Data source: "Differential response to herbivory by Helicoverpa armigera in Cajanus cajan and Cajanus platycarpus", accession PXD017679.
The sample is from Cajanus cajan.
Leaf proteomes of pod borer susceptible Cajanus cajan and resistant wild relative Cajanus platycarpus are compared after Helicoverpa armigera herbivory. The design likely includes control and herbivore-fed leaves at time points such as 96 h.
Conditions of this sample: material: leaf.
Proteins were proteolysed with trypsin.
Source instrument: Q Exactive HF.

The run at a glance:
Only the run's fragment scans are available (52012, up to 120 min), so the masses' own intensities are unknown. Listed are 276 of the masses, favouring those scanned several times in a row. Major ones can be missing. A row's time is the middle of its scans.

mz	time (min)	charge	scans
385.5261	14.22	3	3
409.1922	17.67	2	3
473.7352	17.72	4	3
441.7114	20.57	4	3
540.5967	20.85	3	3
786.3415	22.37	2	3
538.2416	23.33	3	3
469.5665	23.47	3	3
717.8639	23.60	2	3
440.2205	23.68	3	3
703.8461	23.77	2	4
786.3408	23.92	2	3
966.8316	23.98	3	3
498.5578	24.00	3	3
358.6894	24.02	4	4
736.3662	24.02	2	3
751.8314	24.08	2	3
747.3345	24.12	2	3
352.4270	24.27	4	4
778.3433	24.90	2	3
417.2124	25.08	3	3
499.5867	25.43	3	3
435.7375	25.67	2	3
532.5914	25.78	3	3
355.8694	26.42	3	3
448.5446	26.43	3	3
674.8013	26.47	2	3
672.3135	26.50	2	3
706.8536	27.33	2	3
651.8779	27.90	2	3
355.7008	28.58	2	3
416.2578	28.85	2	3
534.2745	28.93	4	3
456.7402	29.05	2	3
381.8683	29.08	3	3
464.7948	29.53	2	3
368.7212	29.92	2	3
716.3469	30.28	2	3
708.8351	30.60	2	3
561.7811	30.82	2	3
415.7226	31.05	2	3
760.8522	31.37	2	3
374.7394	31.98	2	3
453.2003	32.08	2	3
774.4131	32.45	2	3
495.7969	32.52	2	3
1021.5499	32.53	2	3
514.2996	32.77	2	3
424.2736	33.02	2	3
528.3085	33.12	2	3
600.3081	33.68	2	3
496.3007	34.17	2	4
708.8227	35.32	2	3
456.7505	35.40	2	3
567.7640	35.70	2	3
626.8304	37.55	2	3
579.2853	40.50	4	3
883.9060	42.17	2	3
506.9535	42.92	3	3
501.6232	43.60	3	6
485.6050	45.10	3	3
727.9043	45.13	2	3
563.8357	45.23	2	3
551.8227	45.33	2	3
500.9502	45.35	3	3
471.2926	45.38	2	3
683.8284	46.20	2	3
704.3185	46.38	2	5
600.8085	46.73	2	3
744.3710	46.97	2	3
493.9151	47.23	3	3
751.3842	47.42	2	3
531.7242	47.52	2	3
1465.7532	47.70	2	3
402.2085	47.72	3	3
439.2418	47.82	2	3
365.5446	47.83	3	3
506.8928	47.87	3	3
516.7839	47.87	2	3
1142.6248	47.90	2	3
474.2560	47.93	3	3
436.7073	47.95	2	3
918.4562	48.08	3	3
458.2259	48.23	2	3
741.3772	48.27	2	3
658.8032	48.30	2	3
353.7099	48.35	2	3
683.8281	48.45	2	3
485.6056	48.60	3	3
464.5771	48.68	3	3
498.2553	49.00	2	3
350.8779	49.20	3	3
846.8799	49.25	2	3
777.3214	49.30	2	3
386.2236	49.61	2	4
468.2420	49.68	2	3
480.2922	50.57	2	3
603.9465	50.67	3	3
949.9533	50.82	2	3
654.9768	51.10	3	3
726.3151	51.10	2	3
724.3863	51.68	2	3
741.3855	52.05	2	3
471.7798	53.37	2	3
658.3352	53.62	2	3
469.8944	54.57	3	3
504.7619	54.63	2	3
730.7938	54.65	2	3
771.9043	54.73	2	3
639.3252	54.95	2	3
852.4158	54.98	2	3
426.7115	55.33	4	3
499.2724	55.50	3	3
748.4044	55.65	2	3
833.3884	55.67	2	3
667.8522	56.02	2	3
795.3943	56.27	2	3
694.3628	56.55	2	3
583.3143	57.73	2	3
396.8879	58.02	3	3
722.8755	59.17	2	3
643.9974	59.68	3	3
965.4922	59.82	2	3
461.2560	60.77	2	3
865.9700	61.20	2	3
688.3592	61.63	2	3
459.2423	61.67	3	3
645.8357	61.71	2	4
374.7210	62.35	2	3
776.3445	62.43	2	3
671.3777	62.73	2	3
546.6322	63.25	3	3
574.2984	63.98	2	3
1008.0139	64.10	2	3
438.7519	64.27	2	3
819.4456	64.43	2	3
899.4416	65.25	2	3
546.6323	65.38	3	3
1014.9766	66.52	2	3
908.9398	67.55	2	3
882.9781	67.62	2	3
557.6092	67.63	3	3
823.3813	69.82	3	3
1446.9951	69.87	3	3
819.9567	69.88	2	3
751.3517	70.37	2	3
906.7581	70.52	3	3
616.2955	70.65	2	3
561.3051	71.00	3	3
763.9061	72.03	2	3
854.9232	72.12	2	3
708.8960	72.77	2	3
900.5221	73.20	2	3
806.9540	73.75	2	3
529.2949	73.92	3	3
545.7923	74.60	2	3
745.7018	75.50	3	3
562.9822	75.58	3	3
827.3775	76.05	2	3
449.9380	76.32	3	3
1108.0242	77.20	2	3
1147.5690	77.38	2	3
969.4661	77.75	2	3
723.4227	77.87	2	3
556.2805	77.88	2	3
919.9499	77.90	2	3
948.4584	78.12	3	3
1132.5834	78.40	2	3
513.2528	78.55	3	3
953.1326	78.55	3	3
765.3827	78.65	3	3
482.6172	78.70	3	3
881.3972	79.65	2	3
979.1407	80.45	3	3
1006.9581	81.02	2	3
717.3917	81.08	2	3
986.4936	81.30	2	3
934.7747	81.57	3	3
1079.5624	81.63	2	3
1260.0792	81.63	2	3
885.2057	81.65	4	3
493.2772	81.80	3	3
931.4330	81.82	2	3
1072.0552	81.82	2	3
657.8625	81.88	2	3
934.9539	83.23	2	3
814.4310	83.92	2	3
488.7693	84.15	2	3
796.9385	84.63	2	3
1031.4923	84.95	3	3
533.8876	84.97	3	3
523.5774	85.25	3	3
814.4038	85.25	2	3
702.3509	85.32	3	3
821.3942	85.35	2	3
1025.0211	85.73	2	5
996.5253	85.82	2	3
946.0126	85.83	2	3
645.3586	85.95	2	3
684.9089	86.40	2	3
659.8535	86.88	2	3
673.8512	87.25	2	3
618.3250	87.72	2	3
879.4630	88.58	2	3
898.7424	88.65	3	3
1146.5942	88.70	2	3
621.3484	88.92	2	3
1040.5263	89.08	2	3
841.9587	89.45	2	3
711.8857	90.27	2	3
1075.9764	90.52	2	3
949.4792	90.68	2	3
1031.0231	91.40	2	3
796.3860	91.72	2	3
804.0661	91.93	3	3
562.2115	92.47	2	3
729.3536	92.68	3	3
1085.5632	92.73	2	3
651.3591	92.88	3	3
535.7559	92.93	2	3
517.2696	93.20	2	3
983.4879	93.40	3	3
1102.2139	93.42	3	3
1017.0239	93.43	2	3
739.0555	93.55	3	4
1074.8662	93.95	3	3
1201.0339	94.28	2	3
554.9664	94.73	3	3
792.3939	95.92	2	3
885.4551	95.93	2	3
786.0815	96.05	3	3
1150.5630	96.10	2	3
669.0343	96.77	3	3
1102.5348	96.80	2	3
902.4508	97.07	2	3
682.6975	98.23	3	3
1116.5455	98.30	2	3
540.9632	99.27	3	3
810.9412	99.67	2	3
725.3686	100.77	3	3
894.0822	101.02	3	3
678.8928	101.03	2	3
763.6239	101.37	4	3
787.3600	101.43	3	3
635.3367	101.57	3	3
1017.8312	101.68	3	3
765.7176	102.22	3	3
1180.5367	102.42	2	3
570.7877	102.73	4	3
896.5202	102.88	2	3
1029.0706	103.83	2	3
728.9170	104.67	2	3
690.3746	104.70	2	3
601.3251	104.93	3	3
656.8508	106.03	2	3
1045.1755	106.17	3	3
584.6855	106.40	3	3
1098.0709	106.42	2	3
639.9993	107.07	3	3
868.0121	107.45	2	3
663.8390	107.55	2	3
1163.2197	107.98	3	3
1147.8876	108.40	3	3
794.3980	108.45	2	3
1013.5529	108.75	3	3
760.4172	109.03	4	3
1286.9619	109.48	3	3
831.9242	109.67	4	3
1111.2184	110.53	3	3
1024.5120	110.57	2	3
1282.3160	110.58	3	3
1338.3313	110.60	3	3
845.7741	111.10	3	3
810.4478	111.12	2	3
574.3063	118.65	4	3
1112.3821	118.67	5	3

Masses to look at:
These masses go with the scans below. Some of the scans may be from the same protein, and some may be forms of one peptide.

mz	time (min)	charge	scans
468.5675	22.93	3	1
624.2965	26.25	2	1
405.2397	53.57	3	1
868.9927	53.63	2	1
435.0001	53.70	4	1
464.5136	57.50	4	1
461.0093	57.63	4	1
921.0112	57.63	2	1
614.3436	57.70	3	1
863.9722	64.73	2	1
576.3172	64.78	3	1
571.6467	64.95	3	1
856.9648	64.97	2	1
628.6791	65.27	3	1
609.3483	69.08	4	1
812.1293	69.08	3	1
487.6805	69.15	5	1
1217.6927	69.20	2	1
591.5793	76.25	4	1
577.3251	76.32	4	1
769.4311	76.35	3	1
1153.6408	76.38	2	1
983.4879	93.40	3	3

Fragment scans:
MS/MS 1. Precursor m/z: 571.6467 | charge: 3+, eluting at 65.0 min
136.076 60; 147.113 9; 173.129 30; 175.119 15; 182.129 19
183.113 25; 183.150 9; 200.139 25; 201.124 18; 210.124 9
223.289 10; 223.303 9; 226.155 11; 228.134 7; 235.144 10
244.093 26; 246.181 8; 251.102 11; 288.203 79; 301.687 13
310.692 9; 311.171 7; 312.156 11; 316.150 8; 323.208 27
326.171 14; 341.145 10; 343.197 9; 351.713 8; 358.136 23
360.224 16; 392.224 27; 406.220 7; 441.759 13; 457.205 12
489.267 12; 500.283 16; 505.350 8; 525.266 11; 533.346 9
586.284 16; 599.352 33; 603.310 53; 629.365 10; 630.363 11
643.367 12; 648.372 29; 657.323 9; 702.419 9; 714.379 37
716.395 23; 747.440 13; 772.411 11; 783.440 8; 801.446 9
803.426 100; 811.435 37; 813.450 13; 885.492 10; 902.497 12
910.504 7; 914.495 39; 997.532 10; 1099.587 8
Hits:
  PPKPLDYVSINENVK (high, 99%)
Source protein: Alanine aminotransferase 2 (KK1_012566, A0A151TGW4)
Peak assignments:
136.076 → Imm-Y
147.113 → y1
246.181 → y2
323.208 → b3
326.171 → int PLD
343.197 → y3-NH3
358.136 → int NEN
360.224 → y3
406.220 → b7++
457.205 → int NENV
489.267 → y4
505.350 → a5
533.346 → b5
586.284 → y5-NH3
603.310 → y5
630.363 → b6-H2O
648.372 → b6
716.395 → y6
783.440 → a7
803.426 → y7
811.435 → b7
902.497 → y8
910.504 → b8
997.532 → b9
Another precursor seems to contribute: QVTVDVPDIR/2 at m/z 571.31, with y1 175.119, b2 228.134, y2 288.203, y4 500.283, y5 599.352, y6 714.379, y7 813.450, y8 914.495

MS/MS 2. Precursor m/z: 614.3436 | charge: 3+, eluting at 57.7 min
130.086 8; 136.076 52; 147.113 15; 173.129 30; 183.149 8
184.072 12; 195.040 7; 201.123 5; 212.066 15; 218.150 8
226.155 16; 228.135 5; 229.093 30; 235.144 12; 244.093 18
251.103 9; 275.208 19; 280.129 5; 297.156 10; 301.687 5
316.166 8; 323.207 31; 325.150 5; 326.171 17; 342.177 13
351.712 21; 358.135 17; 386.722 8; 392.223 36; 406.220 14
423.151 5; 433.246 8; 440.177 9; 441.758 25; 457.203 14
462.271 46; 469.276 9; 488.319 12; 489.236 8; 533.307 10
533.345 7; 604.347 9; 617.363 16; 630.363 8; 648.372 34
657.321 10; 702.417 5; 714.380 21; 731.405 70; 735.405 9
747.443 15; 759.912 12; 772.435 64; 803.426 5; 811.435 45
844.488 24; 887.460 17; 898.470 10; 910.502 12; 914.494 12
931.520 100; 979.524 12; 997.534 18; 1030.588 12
Compared with scan 1, the neutral mass is about 128.09 Da heavier. The peaks in common include scan 1's b3, b5, b6, b7, b7++, b8, b9 and y1. Moved by the same mass: that scan's y3 to 488.319 (y4 here), y4 to 617.363 (y5 here), y5 to 731.405 (y6 here), y6 to 844.488 (y7 here), y7 to 931.520 (y8 here).
Hits:
  PPKPLDYVSINENVKK (high, 99%)
Source protein: Alanine aminotransferase 2 (KK1_012566, A0A151TGW4)
Peak assignments:
130.086 → y1-NH3
136.076 → Imm-Y
147.113 → y1
173.129 → int SI-CO
201.123 → int SI
226.155 → int PK
228.135 → int IN
244.093 → int NE
275.208 → y2
323.207 → b3
326.171 → int PLD
358.135 → int NEN
406.220 → b7++
457.203 → int NENV
488.319 → y4
489.236 → int PLDY
533.345 → b5
617.363 → y5
630.363 → b6-H2O
648.372 → b6
714.380 → y6-NH3
731.405 → y6
759.912 → y13++
811.435 → b7
844.488 → y7
910.502 → b8
914.494 → y8-NH3
931.520 → y8
979.524 → b9-H2O
997.534 → b9
1030.588 → y9

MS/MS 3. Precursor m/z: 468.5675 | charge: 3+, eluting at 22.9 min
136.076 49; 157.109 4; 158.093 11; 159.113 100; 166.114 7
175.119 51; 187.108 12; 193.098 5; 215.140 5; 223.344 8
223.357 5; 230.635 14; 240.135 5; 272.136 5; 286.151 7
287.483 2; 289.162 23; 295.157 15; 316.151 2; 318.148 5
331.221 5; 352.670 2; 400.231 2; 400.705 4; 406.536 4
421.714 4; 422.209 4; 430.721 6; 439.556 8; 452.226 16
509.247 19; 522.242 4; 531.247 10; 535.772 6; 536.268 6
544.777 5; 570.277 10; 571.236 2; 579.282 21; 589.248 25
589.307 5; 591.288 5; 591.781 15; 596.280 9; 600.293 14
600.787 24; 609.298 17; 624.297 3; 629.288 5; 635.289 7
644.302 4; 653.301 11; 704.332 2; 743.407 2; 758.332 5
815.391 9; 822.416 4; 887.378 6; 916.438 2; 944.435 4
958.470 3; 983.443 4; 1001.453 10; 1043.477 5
Hits:
  SVEIDRDEERR (high, 99%)
Source protein: Uncharacterized protein (KK1_041754, A0A151R3M5)
Peak assignments:
157.109 → y1-H2O
158.093 → y1-NH3
159.113 → a2
166.114 → y2++
175.119 → y1
187.108 → b2
230.635 → y3++
272.136 → int DR
286.151 → y4-H2O++
295.157 → y4++
316.151 → b3
331.221 → y2
352.670 → y5++
406.536 → y9+++
421.714 → y6-H2O++
422.209 → y6-NH3++
430.721 → y6++
439.556 → y10+++
535.772 → y8-H2O++
536.268 → y8-NH3++
544.777 → y8++
589.307 → y4
600.293 → y9-H2O++
600.787 → y9-NH3++
609.298 → y9++
704.332 → y5
815.391 → b7
916.438 → a8
944.435 → b8

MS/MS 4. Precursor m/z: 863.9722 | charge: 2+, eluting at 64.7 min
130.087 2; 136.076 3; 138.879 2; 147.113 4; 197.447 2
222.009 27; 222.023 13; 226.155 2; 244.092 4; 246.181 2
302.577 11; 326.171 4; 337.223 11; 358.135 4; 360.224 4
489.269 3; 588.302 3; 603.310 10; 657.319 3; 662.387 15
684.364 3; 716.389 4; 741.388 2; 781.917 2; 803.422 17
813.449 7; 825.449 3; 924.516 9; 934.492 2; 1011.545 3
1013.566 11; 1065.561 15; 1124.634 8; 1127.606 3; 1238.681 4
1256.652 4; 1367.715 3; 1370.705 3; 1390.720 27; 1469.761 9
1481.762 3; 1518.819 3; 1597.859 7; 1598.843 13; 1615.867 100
Hits: unidentified

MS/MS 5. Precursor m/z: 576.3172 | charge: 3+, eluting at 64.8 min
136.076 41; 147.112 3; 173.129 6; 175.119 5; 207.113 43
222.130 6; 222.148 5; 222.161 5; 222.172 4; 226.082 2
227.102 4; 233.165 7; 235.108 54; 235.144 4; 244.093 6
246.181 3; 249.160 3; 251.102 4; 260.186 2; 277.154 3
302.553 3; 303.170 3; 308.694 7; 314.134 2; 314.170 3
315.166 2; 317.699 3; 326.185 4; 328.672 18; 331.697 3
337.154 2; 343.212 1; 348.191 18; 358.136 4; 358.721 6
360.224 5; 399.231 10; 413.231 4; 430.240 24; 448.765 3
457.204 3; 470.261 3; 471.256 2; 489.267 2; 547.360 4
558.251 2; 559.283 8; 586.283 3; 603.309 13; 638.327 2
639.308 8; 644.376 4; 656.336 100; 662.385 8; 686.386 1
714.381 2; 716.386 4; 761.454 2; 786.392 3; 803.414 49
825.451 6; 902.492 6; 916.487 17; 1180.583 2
Relative to scan 1, this peptide measures about 14.01 Da heavier. The peaks in common include scan 1's y1, y2, y3, y4, y5, y6 and y8. Shifted by that mass, divided by the ion's charge: scan 1's b5 to 547.360, b6 to 662.385, b7 to 825.451, b7++ to 413.231.
Hits:
  PPK(+14.02)PLDYVSINENVK (medium, 80%)
Source protein: Alanine aminotransferase 2 (KK1_012566, A0A151TGW4), if the peptide is right
Peak assignments:
136.076 → Imm-Y
147.112 → y1
246.181 → y2
315.166 → int SIN
331.697 → b6++
358.136 → int NEN
360.224 → y3
413.231 → b7++
457.204 → int NENV
471.256 → y4-H2O
489.267 → y4
547.360 → b5
586.283 → y5-NH3
603.309 → y5
638.327 → y11-H2O++
644.376 → b6-H2O
662.385 → b6
716.386 → y6
786.392 → y7-NH3
825.451 → b7
902.492 → y8
1180.583 → y10

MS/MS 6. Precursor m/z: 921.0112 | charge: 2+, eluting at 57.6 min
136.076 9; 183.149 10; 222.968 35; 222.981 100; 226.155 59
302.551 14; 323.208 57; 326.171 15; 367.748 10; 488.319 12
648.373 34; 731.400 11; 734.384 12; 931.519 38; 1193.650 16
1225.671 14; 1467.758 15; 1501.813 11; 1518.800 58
The same neutral mass as scan 2, at another charge and at about the same time. Shared peaks include scan 2's b3, b6, y4, y6 and y8.
Hits:
  PPKPLDYVSINENVKK (fairly high, 90%)
Source protein: Alanine aminotransferase 2 (KK1_012566, A0A151TGW4)
Peak assignments:
136.076 → Imm-Y
226.155 → int PK
323.208 → b3
326.171 → int PLD
488.319 → y4
648.373 → b6
731.400 → y6
734.384 → b13++
931.519 → y8
1193.650 → y10
1467.758 → b13
1518.800 → y13

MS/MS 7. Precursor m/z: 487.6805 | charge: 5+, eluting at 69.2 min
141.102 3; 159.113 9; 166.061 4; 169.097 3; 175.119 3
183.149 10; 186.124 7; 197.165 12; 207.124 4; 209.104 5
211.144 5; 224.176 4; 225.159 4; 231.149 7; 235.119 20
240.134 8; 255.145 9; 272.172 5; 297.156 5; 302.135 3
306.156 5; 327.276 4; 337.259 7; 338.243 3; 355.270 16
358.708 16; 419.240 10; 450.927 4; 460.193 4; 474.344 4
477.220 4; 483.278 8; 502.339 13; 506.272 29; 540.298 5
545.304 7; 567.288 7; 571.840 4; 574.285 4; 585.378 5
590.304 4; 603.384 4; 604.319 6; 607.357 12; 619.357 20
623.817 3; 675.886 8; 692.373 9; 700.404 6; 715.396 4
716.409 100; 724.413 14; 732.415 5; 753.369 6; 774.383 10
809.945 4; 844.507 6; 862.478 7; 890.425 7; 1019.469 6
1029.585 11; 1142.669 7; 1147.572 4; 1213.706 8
Hits:
  KIIFTNVGNPHALGQKPLSFPR (high, 99%)
Source protein: Alanine aminotransferase 2 (KK1_012566, A0A151TGW4)
Peak assignments:
175.119 → y1
183.149 → int PL-CO
207.124 → int PH-CO
209.104 → int HA
211.144 → int PL
224.176 → b2-H2O
225.159 → b2-NH3
235.119 → int PH
255.145 → y2-NH3
272.172 → y2
306.156 → int PHA
327.276 → a3
337.259 → b3-H2O
338.243 → b3-NH3
355.270 → b3
358.708 → y6++
419.240 → y3
450.927 → y12+++
474.344 → a4
483.278 → y13+++
502.339 → b4
506.272 → y4
540.298 → y15+++
571.840 → y10++
585.378 → b5-H2O
603.384 → b5
604.319 → int PHALGQ
607.357 → y11++
619.357 → y5
675.886 → y12++
700.404 → b6-NH3
716.409 → y6
724.413 → y13++
809.945 → y15++
844.507 → y7
1029.585 → y9
1142.669 → y10
1213.706 → y11

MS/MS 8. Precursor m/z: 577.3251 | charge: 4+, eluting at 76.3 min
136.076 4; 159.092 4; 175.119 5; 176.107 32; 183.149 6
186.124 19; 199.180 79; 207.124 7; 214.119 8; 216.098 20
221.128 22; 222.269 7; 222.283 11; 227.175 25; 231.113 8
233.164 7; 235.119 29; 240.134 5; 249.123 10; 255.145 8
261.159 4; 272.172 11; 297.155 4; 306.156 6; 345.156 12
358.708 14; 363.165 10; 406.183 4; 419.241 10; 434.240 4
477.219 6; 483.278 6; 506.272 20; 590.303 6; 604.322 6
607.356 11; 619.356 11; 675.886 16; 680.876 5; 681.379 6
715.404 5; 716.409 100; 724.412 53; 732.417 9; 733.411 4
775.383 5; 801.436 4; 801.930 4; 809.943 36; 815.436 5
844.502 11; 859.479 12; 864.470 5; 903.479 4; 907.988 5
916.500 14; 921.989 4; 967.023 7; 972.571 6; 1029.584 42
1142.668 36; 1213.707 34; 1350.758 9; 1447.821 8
Compared with scan 7, this peptide measures about 128.09 Da lighter. Shared peaks include that scan's y9, y10, y11, y11++, y12++, y13++, y13+++ and y15++. Moved by the same mass: that scan's b3 to 227.175 (b2 here).
Hits:
  IIFTNVGNPHALGQKPLSFPR (high, 99%)
Source protein: Alanine aminotransferase 2 (KK1_012566, A0A151TGW4)
Peak assignments:
175.119 → y1
186.124 → int NV-CO
199.180 → a2
207.124 → int PH-CO
214.119 → int NV
216.098 → int TN
221.128 → int FT-CO
227.175 → b2
231.113 → int FT-H2O
233.164 → int IF-CO
235.119 → int PH
249.123 → int FT
255.145 → y2-NH3
261.159 → int IF
272.172 → y2
306.156 → int PHA
345.156 → int FTN-H2O
358.708 → y6++
363.165 → int FTN
406.183 → int GNPH
419.241 → y3
483.278 → y13+++
506.272 → y4
604.322 → int PHALGQ
607.356 → y11++
619.356 → y5
675.886 → y12++
715.404 → y13-H2O++
716.409 → y6
724.412 → y13++
801.436 → y15-NH3++
809.943 → y15++
844.502 → y7
907.988 → y17-NH3++
916.500 → y17++
967.023 → y18++
972.571 → y8
1029.584 → y9
1142.668 → y10
1213.707 → y11
1350.758 → y12
1447.821 → y13

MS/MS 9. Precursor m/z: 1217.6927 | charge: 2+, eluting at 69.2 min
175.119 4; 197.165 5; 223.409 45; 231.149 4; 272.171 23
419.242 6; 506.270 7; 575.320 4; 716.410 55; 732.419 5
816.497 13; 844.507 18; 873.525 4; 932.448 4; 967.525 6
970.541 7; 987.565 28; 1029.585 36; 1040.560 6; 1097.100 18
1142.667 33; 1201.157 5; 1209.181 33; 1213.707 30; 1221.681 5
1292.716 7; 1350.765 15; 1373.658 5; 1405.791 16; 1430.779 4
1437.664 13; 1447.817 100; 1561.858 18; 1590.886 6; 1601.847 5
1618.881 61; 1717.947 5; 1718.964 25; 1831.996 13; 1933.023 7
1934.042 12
The same neutral mass as scan 7, at another charge and at about the same time. Shared peaks include scan 7's y2, y3, y4, y6, y7, y9, y10 and y11.
Hits:
  KIIFTNVGNPHALGQKPLSFPR (high, 99%)
Source protein: Alanine aminotransferase 2 (KK1_012566, A0A151TGW4)
Peak assignments:
175.119 → y1
272.171 → y2
419.242 → y3
506.270 → y4
716.410 → y6
816.497 → b7
844.507 → y7
873.525 → b8
970.541 → b9-NH3
987.565 → b9
1029.585 → y9
1040.560 → y19++
1097.100 → y20++
1142.667 → y10
1209.181 → prec-NH3++
1213.707 → y11
1221.681 → b11
1292.716 → b12
1350.765 → y12
1405.791 → b13
1430.779 → y13-NH3
1447.817 → y13
1561.858 → y14
1590.886 → b15
1601.847 → y15-NH3
1618.881 → y15
1717.947 → y16
1718.964 → b16
1831.996 → y17
1933.023 → y18
1934.042 → y18 M+1

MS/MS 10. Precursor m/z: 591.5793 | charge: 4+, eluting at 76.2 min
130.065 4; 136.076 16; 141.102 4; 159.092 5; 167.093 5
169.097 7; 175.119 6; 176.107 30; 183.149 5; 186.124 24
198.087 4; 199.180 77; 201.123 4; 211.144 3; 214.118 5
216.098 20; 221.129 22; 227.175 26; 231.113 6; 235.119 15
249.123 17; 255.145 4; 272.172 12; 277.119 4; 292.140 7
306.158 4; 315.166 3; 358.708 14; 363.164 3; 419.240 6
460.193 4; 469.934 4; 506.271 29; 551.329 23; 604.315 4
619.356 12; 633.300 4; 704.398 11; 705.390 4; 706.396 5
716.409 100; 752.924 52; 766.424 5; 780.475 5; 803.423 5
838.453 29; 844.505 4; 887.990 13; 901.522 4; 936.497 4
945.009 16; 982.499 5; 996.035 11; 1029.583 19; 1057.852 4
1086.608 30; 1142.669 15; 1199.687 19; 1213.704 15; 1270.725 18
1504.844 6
Hits:
  IIFTNVGNPH(+57.02)ALGQKPLSFPR (low, 40%)
  IIFTNVGNPHALGQK(+57.02)PLSFPR (very low, 35%)
The fragments leave the site open.
Source protein: Alanine aminotransferase 2 (KK1_012566, A0A151TGW4), if the peptide is right
Peak assignments (top candidate):
175.119 → y1
183.149 → int PL-CO
186.124 → int NV-CO
198.087 → int TN-H2O
199.180 → a2
201.123 → int LS
211.144 → int PL
214.118 → int NV
216.098 → int TN
221.129 → int FT-CO
227.175 → b2
231.113 → int FT-H2O
249.123 → int FT
255.145 → y2-NH3
272.172 → y2
292.140 → int PH(+57.02)
315.166 → int TNV
358.708 → y6++
363.164 → int FTN
419.240 → y3
469.934 → y12+++
506.271 → y4
619.356 → y5
704.398 → y12++
716.409 → y6
752.924 → y13++
838.453 → y15++
844.505 → y7
887.990 → y16++
936.497 → y17-NH3++
945.009 → y17++
1029.583 → y9
1142.669 → y10
1213.704 → y11
1504.844 → y13

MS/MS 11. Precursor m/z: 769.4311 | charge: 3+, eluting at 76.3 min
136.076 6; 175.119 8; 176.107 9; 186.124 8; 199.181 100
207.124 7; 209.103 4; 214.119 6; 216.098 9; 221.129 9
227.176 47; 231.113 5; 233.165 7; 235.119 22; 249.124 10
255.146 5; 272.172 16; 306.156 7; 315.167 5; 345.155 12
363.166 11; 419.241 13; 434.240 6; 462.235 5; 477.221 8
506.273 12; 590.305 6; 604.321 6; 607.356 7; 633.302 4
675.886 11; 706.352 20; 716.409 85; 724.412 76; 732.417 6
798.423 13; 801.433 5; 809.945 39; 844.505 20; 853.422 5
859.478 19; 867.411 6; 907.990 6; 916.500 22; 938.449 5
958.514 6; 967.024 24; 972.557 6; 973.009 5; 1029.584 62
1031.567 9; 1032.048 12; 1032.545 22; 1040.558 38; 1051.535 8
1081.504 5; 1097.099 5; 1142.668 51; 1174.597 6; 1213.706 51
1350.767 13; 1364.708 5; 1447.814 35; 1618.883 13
The same neutral mass as scan 8, in a different charge state and at about the same time. Recurring here: scan 8's y11++, y12, y12++, y13, y13++, y15++, y17++ and y18++.
Hits:
  IIFTNVGNPHALGQKPLSFPR (high, 99%)
Source protein: Alanine aminotransferase 2 (KK1_012566, A0A151TGW4)
Peak assignments:
175.119 → y1
186.124 → int NV-CO
199.181 → a2
207.124 → int PH-CO
209.103 → int HA
214.119 → int NV
216.098 → int TN
221.129 → int FT-CO
227.176 → b2
231.113 → int FT-H2O
235.119 → int PH
249.124 → int FT
255.146 → y2-NH3
272.172 → y2
306.156 → int PHA
315.167 → int TNV
345.155 → int FTN-H2O
363.166 → int FTN
419.241 → y3
462.235 → int FTNV
506.273 → y4
604.321 → int PHALGQ
607.356 → y11++
675.886 → y12++
716.409 → y6
724.412 → y13++
801.433 → y15-NH3++
809.945 → y15++
844.505 → y7
907.990 → y17-NH3++
916.500 → y17++
958.514 → y18-NH3++
967.024 → y18++
972.557 → y8
1029.584 → y9
1032.048 → y19-NH3++
1032.545 → y19-NH3++ M+1
1040.558 → y19++
1097.099 → y20++
1142.668 → y10
1213.706 → y11
1350.767 → y12
1447.814 → y13
1618.883 → y15

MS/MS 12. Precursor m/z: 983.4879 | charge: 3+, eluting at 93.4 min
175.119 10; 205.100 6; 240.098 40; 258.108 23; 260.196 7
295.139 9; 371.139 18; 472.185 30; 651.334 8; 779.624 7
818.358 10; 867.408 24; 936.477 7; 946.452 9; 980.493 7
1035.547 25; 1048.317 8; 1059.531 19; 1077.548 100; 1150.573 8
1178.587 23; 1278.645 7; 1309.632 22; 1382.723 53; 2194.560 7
Hits: none found

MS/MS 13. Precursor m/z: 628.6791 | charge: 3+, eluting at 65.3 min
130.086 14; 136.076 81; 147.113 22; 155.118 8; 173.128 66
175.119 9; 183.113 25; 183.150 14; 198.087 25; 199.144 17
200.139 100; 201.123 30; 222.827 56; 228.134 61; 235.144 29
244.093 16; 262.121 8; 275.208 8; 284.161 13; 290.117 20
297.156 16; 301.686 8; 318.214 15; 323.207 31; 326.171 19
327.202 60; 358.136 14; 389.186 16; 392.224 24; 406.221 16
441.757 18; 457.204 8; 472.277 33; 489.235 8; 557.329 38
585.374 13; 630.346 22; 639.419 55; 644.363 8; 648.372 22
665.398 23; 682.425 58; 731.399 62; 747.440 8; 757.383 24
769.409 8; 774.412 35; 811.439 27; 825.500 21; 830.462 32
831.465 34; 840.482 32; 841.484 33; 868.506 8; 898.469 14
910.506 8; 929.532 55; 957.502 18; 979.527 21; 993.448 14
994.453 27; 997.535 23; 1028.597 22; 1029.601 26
Compared with scan 2, this peptide measures about 43.01 Da heavier. Recurring here: scan 2's b3, b6, b7, b7++, b8, b9 and y1. Shifted by that mass: scan 2's y2 to 318.214, y6 to 774.412.
Hits:
  PPKPLDYVSINENVK(+43.01)K (fairly high, 90%)
Source protein: Alanine aminotransferase 2 (KK1_012566, A0A151TGW4)
Peak assignments:
130.086 → y1-NH3
136.076 → Imm-Y
147.113 → y1
318.214 → y2
323.207 → b3
326.171 → int PLD
358.136 → int NEN
406.221 → b7++
457.204 → int NENV
489.235 → int PLDY
648.372 → b6
757.383 → y6-NH3
774.412 → y6
811.439 → b7
910.506 → b8
957.502 → y8-NH3
979.527 → b9-H2O
997.535 → b9

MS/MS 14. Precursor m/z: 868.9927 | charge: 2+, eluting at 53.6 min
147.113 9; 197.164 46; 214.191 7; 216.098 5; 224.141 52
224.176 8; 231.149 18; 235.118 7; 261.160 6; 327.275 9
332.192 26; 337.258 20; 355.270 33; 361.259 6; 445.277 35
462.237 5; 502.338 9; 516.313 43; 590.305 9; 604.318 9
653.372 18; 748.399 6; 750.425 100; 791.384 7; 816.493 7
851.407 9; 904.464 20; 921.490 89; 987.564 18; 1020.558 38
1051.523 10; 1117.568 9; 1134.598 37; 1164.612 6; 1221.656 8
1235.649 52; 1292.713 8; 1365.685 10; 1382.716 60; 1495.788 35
Compared with scan 7, this peptide measures about 697.40 Da lighter. Shared peaks include that scan's b3 and b4. Moved by the same mass: that scan's y7 to 147.113 (y1 here), y9 to 332.192 (y3 here), y10 to 445.277 (y4 here), y11 to 516.313 (y5 here).
Hits:
  KIIFTNVGNPHALGQK (high, 99%)
Source protein: Alanine aminotransferase 2 (KK1_012566, A0A151TGW4)
Peak assignments:
147.113 → y1
214.191 → a2
216.098 → int TN
224.176 → b2-H2O
235.118 → int PH
261.160 → int IF
327.275 → a3
332.192 → y3
337.258 → b3-H2O
355.270 → b3
445.277 → y4
462.237 → int FTNV
502.338 → b4
516.313 → y5
604.318 → int PHALGQ
653.372 → y6
748.399 → y14++
750.425 → y7
816.493 → b7
904.464 → y9-NH3
921.490 → y9
987.564 → b9
1020.558 → y10
1117.568 → y11-NH3
1134.598 → y11
1235.649 → y12
1292.713 → b12
1365.685 → y13-NH3
1382.716 → y13
1495.788 → y14

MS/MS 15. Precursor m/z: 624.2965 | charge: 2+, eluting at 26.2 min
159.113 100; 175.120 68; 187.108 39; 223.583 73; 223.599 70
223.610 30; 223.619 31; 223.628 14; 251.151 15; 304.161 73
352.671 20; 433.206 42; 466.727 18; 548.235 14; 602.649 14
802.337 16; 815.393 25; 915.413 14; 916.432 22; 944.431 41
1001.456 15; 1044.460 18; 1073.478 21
Relative to scan 3, this peptide measures about 156.10 Da lighter. Shared peaks include that scan's b2, b7, b8 and y1. Shifted by that mass, divided by the ion's charge: scan 3's y4 to 433.206 (y3 here), y5 to 548.235 (y4 here), y6++ to 352.671 (y5++ here), y8++ to 466.727 (y7++ here).
Hits:
  SVEIDRDEER (high, 98%)
Source protein: Uncharacterized protein (KK1_041754, A0A151R3M5)
Peak assignments:
159.113 → a2
175.120 → y1
187.108 → b2
304.161 → y2
352.671 → y5++
433.206 → y3
466.727 → y7++
548.235 → y4
802.337 → y6-NH3
815.393 → b7
915.413 → y7-NH3
944.431 → b8
1044.460 → y8-NH3
1073.478 → b9

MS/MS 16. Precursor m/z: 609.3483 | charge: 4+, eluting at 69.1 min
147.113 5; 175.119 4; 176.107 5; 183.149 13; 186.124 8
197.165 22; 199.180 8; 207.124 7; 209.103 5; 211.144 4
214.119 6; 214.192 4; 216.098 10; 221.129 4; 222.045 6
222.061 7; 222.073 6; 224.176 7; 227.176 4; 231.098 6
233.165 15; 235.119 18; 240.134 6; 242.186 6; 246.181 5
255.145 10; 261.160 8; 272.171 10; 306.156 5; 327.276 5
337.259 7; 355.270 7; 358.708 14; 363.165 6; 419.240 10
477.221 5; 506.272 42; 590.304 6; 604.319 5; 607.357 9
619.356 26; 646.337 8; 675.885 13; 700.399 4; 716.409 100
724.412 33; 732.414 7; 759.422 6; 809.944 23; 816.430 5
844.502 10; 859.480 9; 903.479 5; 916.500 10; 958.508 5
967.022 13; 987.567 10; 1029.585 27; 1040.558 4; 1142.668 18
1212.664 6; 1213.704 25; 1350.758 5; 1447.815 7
Same neutral mass as scan 7, in a different charge state and at about the same time. Recurring here: that scan's y7, y9, y10, y11, y11++, y12++, y13++ and y15++.
Hits:
  KIIFTNVGNPHALGQKPLSFPR (high, 99%)
Source protein: Alanine aminotransferase 2 (KK1_012566, A0A151TGW4)
Peak assignments:
175.119 → y1
183.149 → int PL-CO
186.124 → int NV-CO
199.180 → int II-CO
207.124 → int PH-CO
209.103 → int HA
211.144 → int PL
214.119 → int NV
214.192 → a2
216.098 → int TN
224.176 → b2-H2O
227.176 → int II
233.165 → int IF-CO
235.119 → int PH
242.186 → b2
255.145 → y2-NH3
261.160 → int IF
272.171 → y2
306.156 → int PHA
327.276 → a3
337.259 → b3-H2O
355.270 → b3
358.708 → y6++
363.165 → int FTN
419.240 → y3
506.272 → y4
604.319 → int PHALGQ
607.357 → y11++
619.356 → y5
675.885 → y12++
700.399 → b6-NH3
716.409 → y6
724.412 → y13++
809.944 → y15++
844.502 → y7
859.480 → y16++
916.500 → y17++
958.508 → y18-NH3++
967.022 → y18++
987.567 → b9
1029.585 → y9
1040.558 → y19++
1142.668 → y10
1213.704 → y11
1350.758 → y12
1447.815 → y13

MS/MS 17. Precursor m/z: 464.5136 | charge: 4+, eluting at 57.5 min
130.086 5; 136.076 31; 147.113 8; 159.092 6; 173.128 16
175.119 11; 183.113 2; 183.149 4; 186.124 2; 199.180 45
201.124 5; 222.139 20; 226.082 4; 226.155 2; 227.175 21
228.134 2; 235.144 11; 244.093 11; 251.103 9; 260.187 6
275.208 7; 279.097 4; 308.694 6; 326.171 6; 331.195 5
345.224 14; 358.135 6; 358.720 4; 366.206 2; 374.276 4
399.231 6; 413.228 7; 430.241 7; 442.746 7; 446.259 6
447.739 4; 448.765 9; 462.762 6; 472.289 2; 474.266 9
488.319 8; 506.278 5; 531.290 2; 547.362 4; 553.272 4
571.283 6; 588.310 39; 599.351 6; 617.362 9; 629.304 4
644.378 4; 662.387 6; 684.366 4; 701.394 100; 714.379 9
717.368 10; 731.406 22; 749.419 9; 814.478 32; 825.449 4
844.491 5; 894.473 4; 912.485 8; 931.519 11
Against scan 2, this peptide measures about 14.02 Da heavier. Shared peaks include scan 2's y1, y2, y4, y5, y6, y7 and y8. Shifted by that mass, divided by the ion's charge: scan 2's b5 to 547.362, b6 to 662.387, b7 to 825.449, b7++ to 413.228.
Hits:
  PPK(+14.02)PLDYVSINENVKK (medium, 65%)
  PPKPLD(+14.02)YVSINENVKK (very low, 20%)
The fragments leave the site open.
Source protein: Alanine aminotransferase 2 (KK1_012566, A0A151TGW4)
Peak assignments (top candidate):
130.086 → y1-NH3
136.076 → Imm-Y
147.113 → y1
275.208 → y2
326.171 → int PLD
358.135 → int NEN
366.206 → y6++
374.276 → y3
413.228 → b7++
462.762 → b8++
488.319 → y4
506.278 → b9++
547.362 → b5
599.351 → y5-H2O
617.362 → y5
644.378 → b6-H2O
662.387 → b6
684.366 → b12++
714.379 → y6-NH3
731.406 → y6
825.449 → b7
844.491 → y7
931.519 → y8

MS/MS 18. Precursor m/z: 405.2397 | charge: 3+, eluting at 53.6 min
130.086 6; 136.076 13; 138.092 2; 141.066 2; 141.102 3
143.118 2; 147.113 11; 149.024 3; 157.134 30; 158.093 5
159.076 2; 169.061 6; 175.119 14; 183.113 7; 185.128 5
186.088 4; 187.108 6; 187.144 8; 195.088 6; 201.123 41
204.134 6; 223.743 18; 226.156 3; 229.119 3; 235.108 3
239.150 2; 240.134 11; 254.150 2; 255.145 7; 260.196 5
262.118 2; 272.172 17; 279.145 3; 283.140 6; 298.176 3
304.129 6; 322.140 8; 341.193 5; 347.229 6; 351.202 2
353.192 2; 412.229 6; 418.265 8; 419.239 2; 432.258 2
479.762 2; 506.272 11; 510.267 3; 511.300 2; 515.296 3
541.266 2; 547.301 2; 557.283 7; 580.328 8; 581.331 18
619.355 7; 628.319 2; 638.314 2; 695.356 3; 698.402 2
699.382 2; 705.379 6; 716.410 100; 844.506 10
Relative to scan 8, the neutral mass is about 1092.57 Da lighter. Recurring here: scan 8's y1, y2, y3, y4, y5, y6 and y7.
Hits:
  ALGQKPLSFPR (high, 99%)
Source protein: Alanine aminotransferase 2 (KK1_012566, A0A151TGW4)
Peak assignments:
157.134 → a2
158.093 → y1-NH3
175.119 → y1
183.113 → int LS-H2O
185.128 → b2
186.088 → int GQ
201.123 → int LS
226.156 → int KP
235.108 → int SF
255.145 → y2-NH3
272.172 → y2
298.176 → int PLS
419.239 → y3
506.272 → y4
511.300 → b10-H2O++
515.296 → y9++
619.355 → y5
698.402 → y6-H2O
699.382 → y6-NH3
716.410 → y6
844.506 → y7

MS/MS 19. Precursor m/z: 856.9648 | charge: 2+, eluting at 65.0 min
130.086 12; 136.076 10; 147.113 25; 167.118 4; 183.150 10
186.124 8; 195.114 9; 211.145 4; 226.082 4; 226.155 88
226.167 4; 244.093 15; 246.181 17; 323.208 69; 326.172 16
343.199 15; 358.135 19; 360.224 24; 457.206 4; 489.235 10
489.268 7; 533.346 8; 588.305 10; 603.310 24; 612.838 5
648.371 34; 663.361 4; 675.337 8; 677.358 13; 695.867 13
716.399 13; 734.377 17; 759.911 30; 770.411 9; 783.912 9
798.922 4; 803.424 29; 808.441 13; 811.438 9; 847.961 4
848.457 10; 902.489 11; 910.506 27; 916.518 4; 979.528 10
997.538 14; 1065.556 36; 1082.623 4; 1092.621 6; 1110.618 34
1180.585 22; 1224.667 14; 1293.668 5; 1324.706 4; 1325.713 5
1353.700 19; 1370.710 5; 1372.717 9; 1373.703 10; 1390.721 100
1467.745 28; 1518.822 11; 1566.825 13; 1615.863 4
The same neutral mass as scan 1, at another charge and at about the same time. Shared peaks include scan 1's y1, y2, y3, y4, y5, y6, y7 and y8.
Hits:
  PPKPLDYVSINENVK (high, 99%)
Source protein: Alanine aminotransferase 2 (KK1_012566, A0A151TGW4)
Peak assignments:
130.086 → y1-NH3
136.076 → Imm-Y
147.113 → y1
167.118 → a2
183.150 → int PL-CO
195.114 → b2
211.145 → int PL
226.082 → int NE-H2O
226.155 → int PK
244.093 → int NE
246.181 → y2
323.208 → b3
326.172 → int PLD
343.199 → y3-NH3
358.135 → int NEN
360.224 → y3
457.206 → int NENV
489.235 → int PLDY
489.268 → y4
533.346 → b5
588.305 → int PLDYV
603.310 → y5
612.838 → b11++
648.371 → b6
675.337 → int PLDYVS
677.358 → b12++
695.867 → y12++
716.399 → y6
734.377 → b13++
759.911 → y13++
783.912 → b14++
803.424 → y7
808.441 → y14++
811.438 → b7
847.961 → prec-H2O++
848.457 → prec-NH3++
902.489 → y8
910.506 → b8
979.528 → b9-H2O
997.538 → b9
1065.556 → y9
1082.623 → a10
1092.621 → b10-H2O
1110.618 → b10
1180.585 → y10
1224.667 → b11
1293.668 → y11
1325.713 → a12
1353.700 → b12
1372.717 → y12-H2O
1373.703 → y12-NH3
1390.721 → y12
1467.745 → b13
1518.822 → y13
1566.825 → b14
1615.863 → y14

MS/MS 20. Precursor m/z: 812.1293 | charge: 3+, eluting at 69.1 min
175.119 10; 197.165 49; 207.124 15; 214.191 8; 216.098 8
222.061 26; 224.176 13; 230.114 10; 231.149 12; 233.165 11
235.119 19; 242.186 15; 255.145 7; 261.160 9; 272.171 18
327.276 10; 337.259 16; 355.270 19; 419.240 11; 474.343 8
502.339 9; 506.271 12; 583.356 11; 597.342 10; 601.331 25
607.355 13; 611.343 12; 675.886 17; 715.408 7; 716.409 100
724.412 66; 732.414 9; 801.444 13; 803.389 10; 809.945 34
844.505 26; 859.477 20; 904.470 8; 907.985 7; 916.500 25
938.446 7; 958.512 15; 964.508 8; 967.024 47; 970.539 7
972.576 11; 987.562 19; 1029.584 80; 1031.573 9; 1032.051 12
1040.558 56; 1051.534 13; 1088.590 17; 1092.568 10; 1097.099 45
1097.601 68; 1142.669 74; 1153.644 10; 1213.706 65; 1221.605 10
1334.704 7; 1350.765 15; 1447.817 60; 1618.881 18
The same neutral mass as scan 7, in a different charge state and at about the same time. The peaks in common include that scan's y7, y9, y10, y11, y11++, y12++, y13++ and y15++.
Hits:
  KIIFTNVGNPHALGQKPLSFPR (high, 99%)
Source protein: Alanine aminotransferase 2 (KK1_012566, A0A151TGW4)
Peak assignments:
175.119 → y1
207.124 → int PH-CO
214.191 → a2
216.098 → int TN
224.176 → b2-H2O
233.165 → int IF-CO
235.119 → int PH
242.186 → b2
255.145 → y2-NH3
261.160 → int IF
272.171 → y2
327.276 → a3
337.259 → b3-H2O
355.270 → b3
419.240 → y3
474.343 → a4
502.339 → b4
506.271 → y4
607.355 → y11++
611.343 → b11++
675.886 → y12++
715.408 → y13-H2O++
716.409 → y6
724.412 → y13++
809.945 → y15++
844.505 → y7
859.477 → y16++
907.985 → y17-NH3++
916.500 → y17++
958.512 → y18-NH3++
967.024 → y18++
970.539 → b9-NH3
987.562 → b9
1029.584 → y9
1032.051 → y19-NH3++
1040.558 → y19++
1088.590 → y20-NH3++
1097.099 → y20++
1097.601 → y20++ M+1
1142.669 → y10
1153.644 → y21++
1213.706 → y11
1350.765 → y12
1447.817 → y13
1618.881 → y15

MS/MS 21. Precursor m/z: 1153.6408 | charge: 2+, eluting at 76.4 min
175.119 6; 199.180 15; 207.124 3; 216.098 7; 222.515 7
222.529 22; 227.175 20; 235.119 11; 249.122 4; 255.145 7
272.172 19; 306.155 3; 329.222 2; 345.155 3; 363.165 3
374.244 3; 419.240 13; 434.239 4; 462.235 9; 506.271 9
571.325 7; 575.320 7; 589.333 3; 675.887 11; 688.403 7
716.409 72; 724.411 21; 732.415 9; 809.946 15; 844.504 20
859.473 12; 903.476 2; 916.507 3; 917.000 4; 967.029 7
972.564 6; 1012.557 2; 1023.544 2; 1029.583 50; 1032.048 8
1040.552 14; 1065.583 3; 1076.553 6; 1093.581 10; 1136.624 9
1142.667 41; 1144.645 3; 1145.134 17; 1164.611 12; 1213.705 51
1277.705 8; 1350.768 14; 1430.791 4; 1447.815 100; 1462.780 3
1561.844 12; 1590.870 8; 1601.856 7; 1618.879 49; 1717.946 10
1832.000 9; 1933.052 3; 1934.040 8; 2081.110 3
Same neutral mass as scan 8, in a different charge state and at about the same time. Recurring here: scan 8's y11, y12, y12++, y13, y13++, y15++, y17++ and y18++.
Hits:
  IIFTNVGNPHALGQKPLSFPR (high, 99%)
Source protein: Alanine aminotransferase 2 (KK1_012566, A0A151TGW4)
Peak assignments:
175.119 → y1
199.180 → a2
207.124 → int PH-CO
216.098 → int TN
227.175 → b2
235.119 → int PH
249.122 → int FT
255.145 → y2-NH3
272.172 → y2
306.155 → int PHA
345.155 → int FTN-H2O
363.165 → int FTN
374.244 → b3
419.240 → y3
462.235 → int FTNV
506.271 → y4
571.325 → b5-H2O
589.333 → b5
675.887 → y12++
688.403 → b6
716.409 → y6
724.411 → y13++
809.946 → y15++
844.504 → y7
859.473 → b8
916.507 → y17++
917.000 → y17++ M+1
967.029 → y18++
972.564 → y8
1012.557 → y9-NH3
1029.583 → y9
1032.048 → y19-NH3++
1040.552 → y19++
1065.583 → a10
1076.553 → b10-NH3
1093.581 → b10
1136.624 → a11
1142.667 → y10
1144.645 → prec-H2O++
1145.134 → prec-NH3++
1164.611 → b11
1213.705 → y11
1277.705 → b12
1350.768 → y12
1430.791 → y13-NH3
1447.815 → y13
1462.780 → b14
1561.844 → y14
1590.870 → b15
1601.856 → y15-NH3
1618.879 → y15
1717.946 → y16
1832.000 → y17
1933.052 → y18

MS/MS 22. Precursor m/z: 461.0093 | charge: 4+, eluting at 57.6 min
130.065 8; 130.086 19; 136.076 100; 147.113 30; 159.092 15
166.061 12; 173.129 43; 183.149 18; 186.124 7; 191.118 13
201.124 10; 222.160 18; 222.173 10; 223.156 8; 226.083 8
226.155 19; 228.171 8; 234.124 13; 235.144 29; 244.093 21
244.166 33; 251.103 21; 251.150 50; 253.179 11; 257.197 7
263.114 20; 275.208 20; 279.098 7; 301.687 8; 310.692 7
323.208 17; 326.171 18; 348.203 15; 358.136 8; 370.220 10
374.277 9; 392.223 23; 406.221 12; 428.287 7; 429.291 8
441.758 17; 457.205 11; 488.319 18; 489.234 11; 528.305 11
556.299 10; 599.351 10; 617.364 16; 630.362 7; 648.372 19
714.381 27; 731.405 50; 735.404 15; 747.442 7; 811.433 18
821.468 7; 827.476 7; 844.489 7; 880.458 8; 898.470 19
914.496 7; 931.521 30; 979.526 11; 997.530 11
The same neutral mass as scan 6, in a different charge state and at about the same time. The peaks in common include scan 6's b3, b6, y4, y6 and y8.
Hits:
  PPKPLDYVSINENVKK (high, 99%)
Source protein: Alanine aminotransferase 2 (KK1_012566, A0A151TGW4)
Peak assignments:
130.086 → y1-NH3
136.076 → Imm-Y
147.113 → y1
173.129 → int SI-CO
201.124 → int SI
226.083 → int NE-H2O
226.155 → int PK
228.171 → int VK
244.093 → int NE
251.103 → int DY-CO
257.197 → y2-H2O
275.208 → y2
279.098 → int DY
323.208 → b3
326.171 → int PLD
358.136 → int NEN
374.277 → y3
406.221 → b7++
457.205 → int NENV
488.319 → y4
489.234 → int PLDY
599.351 → y5-H2O
617.364 → y5
630.362 → b6-H2O
648.372 → b6
714.381 → y6-NH3
731.405 → y6
811.433 → b7
844.489 → y7
914.496 → y8-NH3
931.521 → y8
979.526 → b9-H2O
997.530 → b9

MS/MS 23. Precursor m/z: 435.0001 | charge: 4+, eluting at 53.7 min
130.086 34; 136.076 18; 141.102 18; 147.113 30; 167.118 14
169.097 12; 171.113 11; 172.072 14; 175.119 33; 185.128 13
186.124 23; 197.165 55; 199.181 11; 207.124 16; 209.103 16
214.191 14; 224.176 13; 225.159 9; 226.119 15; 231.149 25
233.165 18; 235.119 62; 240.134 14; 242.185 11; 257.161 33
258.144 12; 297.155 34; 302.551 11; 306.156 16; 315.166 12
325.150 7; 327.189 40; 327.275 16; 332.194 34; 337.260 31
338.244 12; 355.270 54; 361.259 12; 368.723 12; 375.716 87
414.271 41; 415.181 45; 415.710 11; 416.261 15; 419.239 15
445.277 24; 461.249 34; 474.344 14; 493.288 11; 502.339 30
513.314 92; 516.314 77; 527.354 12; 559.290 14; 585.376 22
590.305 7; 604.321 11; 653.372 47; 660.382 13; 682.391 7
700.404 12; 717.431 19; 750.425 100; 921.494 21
Same neutral mass as scan 14, in a different charge state and at about the same time. Shared peaks include scan 14's b4, y1, y3, y4, y5, y6, y7 and y9.
Hits:
  KIIFTNVGNPHALGQK (high, 99%)
Source protein: Alanine aminotransferase 2 (KK1_012566, A0A151TGW4)
Peak assignments:
130.086 → y1-NH3
147.113 → y1
171.113 → int LG
172.072 → int GN
185.128 → int AL
207.124 → int PH-CO
209.103 → int HA
214.191 → a2
224.176 → b2-H2O
225.159 → b2-NH3
235.119 → int PH
242.185 → b2
257.161 → y2-H2O
258.144 → y2-NH3
306.156 → int PHA
315.166 → y3-NH3
327.189 → y6++
327.275 → a3
332.194 → y3
337.260 → b3-H2O
338.244 → b3-NH3
355.270 → b3
375.716 → y7++
419.239 → int PHAL
445.277 → y4
461.249 → y9++
474.344 → a4
502.339 → b4
516.314 → y5
559.290 → y11-NH3++
585.376 → b5-H2O
604.321 → int PHALGQ
653.372 → y6
700.404 → b6-NH3
717.431 → b6
750.425 → y7
921.494 → y9

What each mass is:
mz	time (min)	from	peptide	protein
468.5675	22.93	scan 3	SVEIDRDEERR	Uncharacterized protein (A0A151R3M5)
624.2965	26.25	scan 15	SVEIDRDEER	Uncharacterized protein (A0A151R3M5)
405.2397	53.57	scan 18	ALGQKPLSFPR	Alanine aminotransferase 2 (A0A151TGW4)
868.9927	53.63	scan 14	KIIFTNVGNPHALGQK	Alanine aminotransferase 2 (A0A151TGW4)
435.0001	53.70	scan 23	KIIFTNVGNPHALGQK	Alanine aminotransferase 2 (A0A151TGW4)
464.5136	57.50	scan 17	PPK(+14.02)PLDYVSINENVKK (site uncertain)	Alanine aminotransferase 2 (A0A151TGW4)
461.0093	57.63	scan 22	PPKPLDYVSINENVKK	Alanine aminotransferase 2 (A0A151TGW4)
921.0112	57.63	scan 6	PPKPLDYVSINENVKK	Alanine aminotransferase 2 (A0A151TGW4)
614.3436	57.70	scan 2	PPKPLDYVSINENVKK	Alanine aminotransferase 2 (A0A151TGW4)
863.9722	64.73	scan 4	unlabelled	-
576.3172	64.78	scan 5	PPK(+14.02)PLDYVSINENVK (uncertain)	Alanine aminotransferase 2 (A0A151TGW4), if the peptide is right
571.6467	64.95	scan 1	PPKPLDYVSINENVK	Alanine aminotransferase 2 (A0A151TGW4)
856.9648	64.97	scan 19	PPKPLDYVSINENVK	Alanine aminotransferase 2 (A0A151TGW4)
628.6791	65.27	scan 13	PPKPLDYVSINENVK(+43.01)K	Alanine aminotransferase 2 (A0A151TGW4)
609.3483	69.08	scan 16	KIIFTNVGNPHALGQKPLSFPR	Alanine aminotransferase 2 (A0A151TGW4)
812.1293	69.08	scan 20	KIIFTNVGNPHALGQKPLSFPR	Alanine aminotransferase 2 (A0A151TGW4)
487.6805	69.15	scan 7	KIIFTNVGNPHALGQKPLSFPR	Alanine aminotransferase 2 (A0A151TGW4)
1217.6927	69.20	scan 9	KIIFTNVGNPHALGQKPLSFPR	Alanine aminotransferase 2 (A0A151TGW4)
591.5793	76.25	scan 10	IIFTNVGNPH(+57.02)ALGQKPLSFPR (only a guess)	Alanine aminotransferase 2 (A0A151TGW4), if the peptide is right
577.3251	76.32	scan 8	IIFTNVGNPHALGQKPLSFPR	Alanine aminotransferase 2 (A0A151TGW4)
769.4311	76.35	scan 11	IIFTNVGNPHALGQKPLSFPR	Alanine aminotransferase 2 (A0A151TGW4)
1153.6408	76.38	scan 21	IIFTNVGNPHALGQKPLSFPR	Alanine aminotransferase 2 (A0A151TGW4)
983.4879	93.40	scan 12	unlabelled	-

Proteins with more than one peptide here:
- Scans 1, 2, 6, 7, 8, 9, 11, 13, 14, 16, 17, 18, 19, 20, 21, 22 and 23: 6 peptides of Alanine aminotransferase 2 (KK1_012566, A0A151TGW4). These scans cover residues 2-17 and 39-60 of its 481 residues. Scans 5 and 10 may belong here too.
- Scans 3 and 15: 2 peptides of Uncharacterized protein (KK1_041754, A0A151R3M5). These scans cover residues 42-52 of its 184 residues.